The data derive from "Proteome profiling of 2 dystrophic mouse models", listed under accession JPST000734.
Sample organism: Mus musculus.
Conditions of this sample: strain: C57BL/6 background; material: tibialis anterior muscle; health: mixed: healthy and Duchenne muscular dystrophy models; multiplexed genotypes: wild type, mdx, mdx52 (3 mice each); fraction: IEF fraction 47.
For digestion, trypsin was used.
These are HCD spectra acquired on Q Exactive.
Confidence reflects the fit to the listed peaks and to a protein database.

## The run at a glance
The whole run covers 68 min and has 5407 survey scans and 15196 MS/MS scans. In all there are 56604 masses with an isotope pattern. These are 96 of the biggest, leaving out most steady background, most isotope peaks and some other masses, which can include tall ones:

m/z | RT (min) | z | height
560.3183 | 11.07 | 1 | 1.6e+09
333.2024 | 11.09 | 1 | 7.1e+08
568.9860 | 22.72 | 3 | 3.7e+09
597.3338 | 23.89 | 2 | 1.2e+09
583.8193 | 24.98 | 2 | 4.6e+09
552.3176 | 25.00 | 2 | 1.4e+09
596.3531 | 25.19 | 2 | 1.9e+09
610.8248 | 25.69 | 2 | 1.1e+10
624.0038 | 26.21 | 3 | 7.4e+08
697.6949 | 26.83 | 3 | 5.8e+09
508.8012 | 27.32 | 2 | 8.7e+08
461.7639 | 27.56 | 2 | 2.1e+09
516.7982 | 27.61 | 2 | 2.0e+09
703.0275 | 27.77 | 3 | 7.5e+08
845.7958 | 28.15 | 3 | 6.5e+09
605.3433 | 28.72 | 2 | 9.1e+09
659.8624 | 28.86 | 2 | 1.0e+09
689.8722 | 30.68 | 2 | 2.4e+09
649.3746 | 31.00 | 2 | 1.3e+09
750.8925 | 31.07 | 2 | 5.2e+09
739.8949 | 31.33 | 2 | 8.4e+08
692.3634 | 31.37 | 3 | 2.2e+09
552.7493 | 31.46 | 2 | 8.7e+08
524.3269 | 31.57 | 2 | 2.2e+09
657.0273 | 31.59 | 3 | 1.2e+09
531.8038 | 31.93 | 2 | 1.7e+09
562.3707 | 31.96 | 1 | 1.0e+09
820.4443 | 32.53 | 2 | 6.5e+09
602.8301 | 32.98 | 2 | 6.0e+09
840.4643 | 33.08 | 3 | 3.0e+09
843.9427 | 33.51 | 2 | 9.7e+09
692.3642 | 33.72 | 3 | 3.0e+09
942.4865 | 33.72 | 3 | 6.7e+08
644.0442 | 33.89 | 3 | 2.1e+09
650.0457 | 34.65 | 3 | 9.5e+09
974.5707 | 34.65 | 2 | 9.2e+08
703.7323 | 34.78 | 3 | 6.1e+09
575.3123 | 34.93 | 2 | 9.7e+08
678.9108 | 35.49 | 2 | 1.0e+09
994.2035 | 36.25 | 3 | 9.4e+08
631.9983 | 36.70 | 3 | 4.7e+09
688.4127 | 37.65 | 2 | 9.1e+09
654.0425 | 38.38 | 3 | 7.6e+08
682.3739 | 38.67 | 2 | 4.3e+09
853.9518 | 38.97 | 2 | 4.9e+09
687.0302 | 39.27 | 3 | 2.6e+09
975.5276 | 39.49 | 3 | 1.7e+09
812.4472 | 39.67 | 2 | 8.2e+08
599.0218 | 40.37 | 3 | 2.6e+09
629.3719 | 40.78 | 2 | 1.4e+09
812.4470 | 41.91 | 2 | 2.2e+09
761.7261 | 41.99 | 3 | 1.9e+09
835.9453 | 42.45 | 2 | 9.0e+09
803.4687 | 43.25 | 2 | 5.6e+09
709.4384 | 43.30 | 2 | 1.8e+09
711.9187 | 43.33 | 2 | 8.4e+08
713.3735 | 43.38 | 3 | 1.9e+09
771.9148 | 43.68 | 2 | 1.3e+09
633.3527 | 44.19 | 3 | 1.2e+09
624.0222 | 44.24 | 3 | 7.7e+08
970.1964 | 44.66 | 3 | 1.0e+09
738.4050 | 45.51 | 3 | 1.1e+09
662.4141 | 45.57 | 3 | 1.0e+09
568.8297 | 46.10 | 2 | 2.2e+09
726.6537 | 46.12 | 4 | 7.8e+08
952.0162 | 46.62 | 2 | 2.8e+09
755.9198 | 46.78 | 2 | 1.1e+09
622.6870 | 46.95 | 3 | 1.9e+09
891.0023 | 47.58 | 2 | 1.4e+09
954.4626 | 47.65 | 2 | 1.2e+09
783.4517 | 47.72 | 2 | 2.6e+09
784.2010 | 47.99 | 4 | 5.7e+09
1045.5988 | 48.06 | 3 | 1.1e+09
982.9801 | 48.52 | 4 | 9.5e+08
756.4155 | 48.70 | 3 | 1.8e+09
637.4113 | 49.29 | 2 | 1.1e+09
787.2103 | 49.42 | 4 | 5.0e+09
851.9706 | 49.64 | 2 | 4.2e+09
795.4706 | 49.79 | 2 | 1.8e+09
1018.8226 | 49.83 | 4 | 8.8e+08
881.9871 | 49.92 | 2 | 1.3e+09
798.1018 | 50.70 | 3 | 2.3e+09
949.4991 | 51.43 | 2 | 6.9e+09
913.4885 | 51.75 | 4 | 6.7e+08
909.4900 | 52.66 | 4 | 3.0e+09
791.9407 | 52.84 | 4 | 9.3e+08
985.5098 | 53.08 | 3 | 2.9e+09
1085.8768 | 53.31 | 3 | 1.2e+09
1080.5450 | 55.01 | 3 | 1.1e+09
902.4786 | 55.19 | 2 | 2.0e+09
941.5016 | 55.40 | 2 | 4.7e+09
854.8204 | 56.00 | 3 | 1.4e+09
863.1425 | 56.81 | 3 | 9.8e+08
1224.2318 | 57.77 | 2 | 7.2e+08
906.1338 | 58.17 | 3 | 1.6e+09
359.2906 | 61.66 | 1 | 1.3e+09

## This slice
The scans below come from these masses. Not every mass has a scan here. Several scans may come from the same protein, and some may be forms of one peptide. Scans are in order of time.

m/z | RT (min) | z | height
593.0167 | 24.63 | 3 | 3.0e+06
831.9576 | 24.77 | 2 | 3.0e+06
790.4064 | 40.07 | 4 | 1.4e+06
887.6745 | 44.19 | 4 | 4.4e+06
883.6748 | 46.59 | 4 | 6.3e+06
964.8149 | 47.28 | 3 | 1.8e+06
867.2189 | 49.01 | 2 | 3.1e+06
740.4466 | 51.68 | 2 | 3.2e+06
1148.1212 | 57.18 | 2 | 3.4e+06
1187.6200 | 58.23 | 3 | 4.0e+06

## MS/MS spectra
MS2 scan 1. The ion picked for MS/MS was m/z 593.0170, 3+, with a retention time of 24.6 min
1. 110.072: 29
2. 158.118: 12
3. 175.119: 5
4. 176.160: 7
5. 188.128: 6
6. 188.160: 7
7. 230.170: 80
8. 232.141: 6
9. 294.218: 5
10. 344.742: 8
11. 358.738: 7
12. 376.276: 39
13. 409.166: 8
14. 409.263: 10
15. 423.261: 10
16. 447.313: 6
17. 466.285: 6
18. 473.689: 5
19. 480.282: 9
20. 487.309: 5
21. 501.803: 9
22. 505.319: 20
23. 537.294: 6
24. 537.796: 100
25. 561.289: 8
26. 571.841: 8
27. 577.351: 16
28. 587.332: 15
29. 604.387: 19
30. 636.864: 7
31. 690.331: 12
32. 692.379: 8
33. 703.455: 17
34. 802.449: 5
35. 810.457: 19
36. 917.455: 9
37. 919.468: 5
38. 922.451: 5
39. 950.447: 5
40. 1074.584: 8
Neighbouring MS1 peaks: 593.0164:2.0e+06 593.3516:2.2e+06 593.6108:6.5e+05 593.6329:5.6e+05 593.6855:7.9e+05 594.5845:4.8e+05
Possible peptides:
* [TMT6plex]-K[TMT6plex]EENDVVEK[TMT6plex] 99%
From: Sorting nexin-8 (Snx8, Q8CFD4)
Annotated peaks: 376.276 -> y1; 505.319 -> y2; 604.387 -> y3; 703.455 -> y4; 294.218 -> b1²⁺; 358.738 -> b2²⁺; 423.261 -> b3²⁺; 480.282 -> b4²⁺; 1074.584 -> b5; 537.796 -> b5²⁺; 587.332 -> b6²⁺; 636.864 -> b7²⁺; 487.309 -> y2-H2O; 692.379 -> b8-H2O²⁺; 230.170 -> tag ion

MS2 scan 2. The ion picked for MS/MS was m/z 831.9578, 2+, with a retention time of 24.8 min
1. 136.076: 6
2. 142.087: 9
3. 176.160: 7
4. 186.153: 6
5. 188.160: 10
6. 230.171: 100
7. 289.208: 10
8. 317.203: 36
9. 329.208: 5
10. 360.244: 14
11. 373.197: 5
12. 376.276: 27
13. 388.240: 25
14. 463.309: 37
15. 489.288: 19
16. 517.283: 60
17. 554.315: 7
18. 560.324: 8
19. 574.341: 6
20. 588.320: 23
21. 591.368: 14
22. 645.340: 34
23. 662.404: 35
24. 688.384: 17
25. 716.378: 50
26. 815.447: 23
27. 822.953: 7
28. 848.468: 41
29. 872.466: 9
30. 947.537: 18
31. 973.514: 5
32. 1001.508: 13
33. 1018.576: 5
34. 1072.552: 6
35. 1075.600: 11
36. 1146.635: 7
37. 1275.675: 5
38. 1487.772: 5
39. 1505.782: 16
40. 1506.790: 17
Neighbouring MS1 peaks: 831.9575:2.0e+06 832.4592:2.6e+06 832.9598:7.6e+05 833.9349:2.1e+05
Possible peptides:
* [TMT6plex]-SAEAGAVGEAQSK[TMT6plex] 99%
From: ATP-dependent RNA helicase DHX29 (Dhx29, Q6PGC1)
Annotated peaks: 376.276 -> y1; 463.309 -> y2; 591.368 -> y3; 662.404 -> y4; 848.468 -> y6; 947.537 -> y7; 1018.576 -> y8; 1075.600 -> y9; 1146.635 -> y10; 1275.675 -> y11; 317.203 -> b1; 388.240 -> b2; 517.283 -> b3; 588.320 -> b4; 645.340 -> b5; 716.378 -> b6; 815.447 -> b7; 872.466 -> b8; 1001.508 -> b9; 1072.552 -> b10; 574.341 -> y3-NH3; 289.208 -> a1; 360.244 -> a2; 489.288 -> a3; 560.324 -> a4; 688.384 -> a6; 973.514 -> a9; 822.953 -> precursor-H2O²⁺; 230.171 -> tag ion

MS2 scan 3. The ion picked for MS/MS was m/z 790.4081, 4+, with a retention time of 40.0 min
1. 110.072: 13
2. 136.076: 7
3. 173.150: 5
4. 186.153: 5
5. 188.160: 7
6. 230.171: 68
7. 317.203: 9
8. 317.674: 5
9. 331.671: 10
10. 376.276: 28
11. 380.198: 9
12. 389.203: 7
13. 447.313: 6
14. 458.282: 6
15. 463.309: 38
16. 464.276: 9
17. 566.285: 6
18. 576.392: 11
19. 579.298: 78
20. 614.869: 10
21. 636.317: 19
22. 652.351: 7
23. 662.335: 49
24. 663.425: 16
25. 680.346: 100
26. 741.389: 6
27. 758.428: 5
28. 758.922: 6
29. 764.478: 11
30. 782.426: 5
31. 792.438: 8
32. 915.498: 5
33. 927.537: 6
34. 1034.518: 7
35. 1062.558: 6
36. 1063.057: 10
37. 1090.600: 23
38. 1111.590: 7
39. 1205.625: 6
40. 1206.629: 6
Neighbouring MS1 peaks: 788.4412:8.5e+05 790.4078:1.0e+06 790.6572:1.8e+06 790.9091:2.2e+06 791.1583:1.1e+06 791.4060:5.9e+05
Possible peptides:
* [TMT6plex]-SFDTPPPPM[Oxidation]DEK[TMT6plex]HNYYTSISK[TMT6plex] via the M+1 peak 40%
* [TMT6plex]-SFDTPPPPM[Oxidation]DEK[TMT6plex]HN[Deamidated]YYTSISK[TMT6plex] 30%
* [TMT6plex]-SFDTPP[Oxidation]PPMDEK[TMT6plex]HN[Deamidated]YYTSISK[TMT6plex] 5%
* [TMT6plex]-SFDTPPP[Oxidation]PMDEK[TMT6plex]HN[Deamidated]YYTSISK[TMT6plex] 5%
From: Phosphoglycerate mutase 2 (Pgam2, O70250), if the peptide is right
Annotated peaks for the first candidate: 376.276 -> y1; 463.309 -> y2; 576.392 -> y3; 663.425 -> y4; 764.478 -> y5; 927.537 -> y6; 1090.600 -> y7; 317.203 -> b1; 464.276 -> b2; 579.298 -> b3; 680.346 -> b4; 1034.518 -> b14²⁺; 662.335 -> b4-H2O; 652.351 -> a4; 389.203 -> internal-TSIS; 110.072 -> immonium H; 136.076 -> immonium Y; 230.171 -> tag ion

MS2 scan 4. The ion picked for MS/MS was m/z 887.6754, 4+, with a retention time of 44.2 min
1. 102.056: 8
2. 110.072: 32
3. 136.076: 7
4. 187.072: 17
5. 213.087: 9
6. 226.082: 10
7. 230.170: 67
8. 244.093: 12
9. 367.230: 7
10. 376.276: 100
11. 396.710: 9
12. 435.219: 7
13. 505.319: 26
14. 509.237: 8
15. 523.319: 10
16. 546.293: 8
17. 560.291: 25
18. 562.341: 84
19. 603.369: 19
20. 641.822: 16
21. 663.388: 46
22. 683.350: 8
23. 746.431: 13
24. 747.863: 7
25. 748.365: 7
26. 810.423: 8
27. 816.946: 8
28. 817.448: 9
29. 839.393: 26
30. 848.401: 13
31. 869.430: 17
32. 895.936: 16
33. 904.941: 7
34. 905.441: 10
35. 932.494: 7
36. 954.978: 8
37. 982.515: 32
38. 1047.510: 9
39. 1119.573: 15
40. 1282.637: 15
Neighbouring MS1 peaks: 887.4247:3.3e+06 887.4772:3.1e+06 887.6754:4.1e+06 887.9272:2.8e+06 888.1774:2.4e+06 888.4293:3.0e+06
Possible peptides:
* [TMT6plex]-HGVC[Carbamidomethyl]WIHYPDGGSLVGEVNEDGEM[Oxidation]TGEK[TMT6plex] via the M+1 peak 98%
From: Histone-lysine N-methyltransferase SETD7 (Setd7, Q8VHL1)
Annotated peaks: 376.276 -> y1; 505.319 -> y2; 562.341 -> y3; 663.388 -> y4; 810.423 -> y5; 367.230 -> b1; 523.319 -> b3; 683.350 -> b4; 869.430 -> b5; 435.219 -> b5²⁺; 982.515 -> b6; 1119.573 -> b7; 560.291 -> b7²⁺; 1282.637 -> b8; 641.822 -> b8²⁺; 747.863 -> b10²⁺; 848.401 -> b13²⁺; 904.941 -> b14²⁺; 1047.510 -> b17²⁺; 746.431 -> y5-CH4SO; 396.710 -> y5-H2O²⁺; 932.494 -> y7-CH4SO; 839.393 -> b13-H2O²⁺; 895.936 -> b14-H2O²⁺; 187.072 -> internal-GE; 213.087 -> internal-PD; 226.082 -> internal-NE-H2O; 244.093 -> internal-NE; 102.056 -> immonium E; 110.072 -> immonium H; 136.076 -> immonium Y; 230.170 -> tag ion; 748.365 -> b10²⁺ 13C; 905.441 -> b14²⁺ 13C

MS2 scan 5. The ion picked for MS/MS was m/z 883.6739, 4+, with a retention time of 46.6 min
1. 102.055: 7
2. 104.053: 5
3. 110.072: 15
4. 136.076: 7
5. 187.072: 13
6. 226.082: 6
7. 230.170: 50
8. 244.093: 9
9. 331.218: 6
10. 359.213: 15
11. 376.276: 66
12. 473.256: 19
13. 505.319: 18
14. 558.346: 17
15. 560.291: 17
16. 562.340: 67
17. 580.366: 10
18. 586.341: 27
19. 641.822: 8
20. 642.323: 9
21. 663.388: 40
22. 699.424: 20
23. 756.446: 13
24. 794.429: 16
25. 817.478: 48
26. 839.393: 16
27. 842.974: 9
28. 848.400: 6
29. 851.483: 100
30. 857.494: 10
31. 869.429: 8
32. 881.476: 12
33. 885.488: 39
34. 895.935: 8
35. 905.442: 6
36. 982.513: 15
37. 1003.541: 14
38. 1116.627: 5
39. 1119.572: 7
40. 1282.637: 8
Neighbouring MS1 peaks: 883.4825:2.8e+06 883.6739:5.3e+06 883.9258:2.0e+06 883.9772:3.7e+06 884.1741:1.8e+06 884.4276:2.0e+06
Possible peptides:
* [TMT6plex]-HGVC[Carbamidomethyl]WIHYPDGGSLVGEVNEDGEMTGEK[TMT6plex] via the M+1 peak 80%
* [TMT6plex]-HGVC[Carbamidomethyl]WIHYPDGGSLVGEVN[Deamidated]EDGEMTGEK[TMT6plex] 10%
Either deamidation, or the instrument picked a heavier isotope.
From: Histone-lysine N-methyltransferase SETD7 (Setd7, Q8VHL1)
Annotated peaks for the first candidate: 376.276 -> y1; 505.319 -> y2; 562.340 -> y3; 663.388 -> y4; 794.429 -> y5; 869.429 -> b5; 982.513 -> b6; 1119.572 -> b7; 560.291 -> b7²⁺; 1282.637 -> b8; 641.822 -> b8²⁺; 848.400 -> b13²⁺; 839.393 -> b13-H2O²⁺; 895.935 -> b14-H2O²⁺; 187.072 -> internal-GE; 226.082 -> internal-NE-H2O; 244.093 -> internal-NE; 102.055 -> immonium E; 104.053 -> immonium M; 110.072 -> immonium H; 136.076 -> immonium Y; 230.170 -> tag ion; 642.323 -> b8²⁺ 13C

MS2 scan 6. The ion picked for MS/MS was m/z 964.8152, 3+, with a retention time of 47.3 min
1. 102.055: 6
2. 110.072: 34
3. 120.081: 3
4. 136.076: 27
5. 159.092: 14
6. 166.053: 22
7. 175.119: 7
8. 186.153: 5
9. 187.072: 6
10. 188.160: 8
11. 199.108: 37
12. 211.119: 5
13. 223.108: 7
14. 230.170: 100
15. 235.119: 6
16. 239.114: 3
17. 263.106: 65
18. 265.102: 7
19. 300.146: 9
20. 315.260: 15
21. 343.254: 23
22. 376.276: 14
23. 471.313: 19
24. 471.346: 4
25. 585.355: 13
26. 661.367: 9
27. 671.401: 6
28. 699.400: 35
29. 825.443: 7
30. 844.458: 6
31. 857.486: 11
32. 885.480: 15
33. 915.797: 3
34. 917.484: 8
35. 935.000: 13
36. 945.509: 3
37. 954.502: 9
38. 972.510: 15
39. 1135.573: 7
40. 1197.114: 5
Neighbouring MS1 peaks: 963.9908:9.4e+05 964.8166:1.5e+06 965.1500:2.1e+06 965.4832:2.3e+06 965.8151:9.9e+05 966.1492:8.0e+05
Possible peptides:
* [TMT6plex]-IQNNWSYGENIDEELK[TMT6plex]THPM[Oxidation] 85%
* [TMT6plex]-IQNNWSYGENIDEELK[TMT6plex]THP[Oxidation]M 5%
Localization is not certain.
From: Ryanodine receptor 1 (Ryr1, E9PZQ0)
Annotated peaks for the first candidate: 166.053 -> y1; 263.106 -> y2; 343.254 -> b1; 471.313 -> b2; 585.355 -> b3; 699.400 -> b4; 885.480 -> b5; 972.510 -> b6; 1135.573 -> b7; 199.108 -> y2-CH4SO; 954.502 -> b6-H2O; 315.260 -> a1; 671.401 -> a4; 857.486 -> a5; 187.072 -> internal-GE; 211.119 -> internal-TH-CO; 235.119 -> internal-HP; 239.114 -> internal-TH; 471.346 -> internal-LK[TMT6plex]; 102.055 -> immonium E; 110.072 -> immonium H; 136.076 -> immonium Y; 159.092 -> immonium W; 230.170 -> tag ion

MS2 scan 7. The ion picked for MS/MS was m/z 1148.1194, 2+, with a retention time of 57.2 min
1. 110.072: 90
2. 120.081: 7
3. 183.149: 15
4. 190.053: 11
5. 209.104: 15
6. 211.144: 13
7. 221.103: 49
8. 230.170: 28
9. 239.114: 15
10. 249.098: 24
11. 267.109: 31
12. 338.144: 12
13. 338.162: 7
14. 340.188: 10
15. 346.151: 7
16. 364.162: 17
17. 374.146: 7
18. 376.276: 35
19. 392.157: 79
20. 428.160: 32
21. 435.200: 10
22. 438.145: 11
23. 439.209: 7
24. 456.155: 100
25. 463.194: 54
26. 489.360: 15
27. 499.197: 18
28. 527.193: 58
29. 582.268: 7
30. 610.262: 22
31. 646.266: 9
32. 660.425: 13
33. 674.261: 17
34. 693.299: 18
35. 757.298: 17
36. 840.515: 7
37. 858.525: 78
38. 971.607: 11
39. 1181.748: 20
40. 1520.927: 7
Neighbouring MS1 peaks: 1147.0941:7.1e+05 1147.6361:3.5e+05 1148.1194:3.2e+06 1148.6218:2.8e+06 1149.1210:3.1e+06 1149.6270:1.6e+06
Possible peptides:
* [Acetyl]-M[Oxidation]EHAFTPLEPLLPTGNLK[TMT6plex] 99%
From: Thiamine pyrophosphokinase 1 (Tpk1, Q9R0M5)
Annotated peaks: 376.276 -> y1; 489.360 -> y2; 660.425 -> y4; 858.525 -> y6; 971.607 -> y7; 1181.748 -> y9; 1520.927 -> y12; 190.053 -> b1; 456.155 -> b3; 527.193 -> b4; 674.261 -> b5; 840.515 -> y6-H2O; 392.157 -> b3-CH4SO; 438.145 -> b3-H2O; 463.194 -> b4-CH4SO; 610.262 -> b5-CH4SO; 757.298 -> b6-H2O; 428.160 -> a3; 499.197 -> a4; 646.266 -> a5; 183.149 -> internal-PL-CO; 209.104 -> internal-HA; 211.144 -> internal-PL; 239.114 -> internal-EH-CO; 249.098 -> internal-EH-H2O; 267.109 -> internal-EH; 338.144 -> internal-EHA; 340.188 -> internal-PLE; 110.072 -> immonium H; 120.081 -> immonium F; 230.170 -> tag ion

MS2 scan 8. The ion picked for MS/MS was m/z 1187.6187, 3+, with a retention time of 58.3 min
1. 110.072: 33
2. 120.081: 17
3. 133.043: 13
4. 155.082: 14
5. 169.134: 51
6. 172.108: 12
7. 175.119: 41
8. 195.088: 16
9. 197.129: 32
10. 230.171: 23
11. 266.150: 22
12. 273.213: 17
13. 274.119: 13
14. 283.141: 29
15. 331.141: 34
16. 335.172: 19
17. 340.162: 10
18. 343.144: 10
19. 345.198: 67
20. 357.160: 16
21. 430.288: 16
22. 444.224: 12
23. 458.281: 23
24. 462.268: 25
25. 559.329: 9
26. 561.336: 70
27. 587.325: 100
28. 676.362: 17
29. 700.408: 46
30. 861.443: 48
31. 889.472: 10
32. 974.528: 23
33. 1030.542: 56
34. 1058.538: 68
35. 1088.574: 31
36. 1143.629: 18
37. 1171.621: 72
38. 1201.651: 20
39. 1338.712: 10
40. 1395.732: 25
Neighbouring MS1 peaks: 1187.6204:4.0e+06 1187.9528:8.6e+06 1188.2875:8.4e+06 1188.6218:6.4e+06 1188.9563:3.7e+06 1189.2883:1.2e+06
Possible peptides:
* [TMT6plex]-DIEIGD[Dehydrated]GFLPVC[Carbamidomethyl]SLGPGQVGHLNLGQDVSSLR 85%
From: Ryanodine receptor 1 (Ryr1, E9PZQ0)
Annotated peaks: 175.119 -> y1; 462.268 -> y4; 561.336 -> y5; 676.362 -> y6; 861.443 -> y8; 974.528 -> y9; 1088.574 -> y10; 1201.651 -> y11; 1338.712 -> y12; 1395.732 -> y13; 345.198 -> b1; 458.281 -> b2; 587.325 -> b3; 700.408 -> b4; 1058.538 -> b8; 1171.621 -> b9; 430.288 -> a2; 559.329 -> a3; 1030.542 -> a8; 1143.629 -> a9; 155.082 -> internal-GP; 169.134 -> internal-PV-CO; 195.088 -> internal-GH; 197.129 -> internal-PV; 283.141 -> internal-PGQ; 340.162 -> internal-GPGQ; 357.160 -> internal-PVC[Carbamidomethyl]; 110.072 -> immonium H; 120.081 -> immonium F; 133.043 -> immonium C(cam); 230.171 -> tag ion

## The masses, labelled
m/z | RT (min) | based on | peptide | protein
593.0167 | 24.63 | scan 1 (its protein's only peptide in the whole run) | [TMT6plex]-K[TMT6plex]EENDVVEK[TMT6plex] | Snx8 (rests on one peptide)
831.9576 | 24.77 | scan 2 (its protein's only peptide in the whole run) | [TMT6plex]-SAEAGAVGEAQSK[TMT6plex] | Dhx29 (rests on one peptide)
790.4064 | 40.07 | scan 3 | [TMT6plex]-SFDTPPPPM[Oxidation]DEK[TMT6plex]HNYYTSISK[TMT6plex] via the M+1 peak (only a guess) | Pgam2, if the peptide is right
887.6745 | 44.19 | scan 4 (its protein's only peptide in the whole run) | [TMT6plex]-HGVC[Carbamidomethyl]WIHYPDGGSLVGEVNEDGEM[Oxidation]TGEK[TMT6plex] via the M+1 peak | Setd7 (rests on one peptide)
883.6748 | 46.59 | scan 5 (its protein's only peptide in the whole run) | [TMT6plex]-HGVC[Carbamidomethyl]WIHYPDGGSLVGEVNEDGEMTGEK[TMT6plex] via the M+1 peak (uncertain) | Setd7 (rests on one peptide)
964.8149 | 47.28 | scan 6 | [TMT6plex]-IQNNWSYGENIDEELK[TMT6plex]THPM[Oxidation] (site uncertain) | Ryr1
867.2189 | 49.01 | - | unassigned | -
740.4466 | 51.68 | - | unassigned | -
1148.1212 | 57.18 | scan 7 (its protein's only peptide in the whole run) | [Acetyl]-M[Oxidation]EHAFTPLEPLLPTGNLK[TMT6plex] | Tpk1 (rests on one peptide)
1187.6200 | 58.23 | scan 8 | [TMT6plex]-DIEIGD[Dehydrated]GFLPVC[Carbamidomethyl]SLGPGQVGHLNLGQDVSSLR | Ryr1

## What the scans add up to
- Scans 6 and 8: 2 peptides of Ryanodine receptor 1 (Ryr1, E9PZQ0). These scans cover residues 1182-1213 and 2772-2791 of its 5035 residues.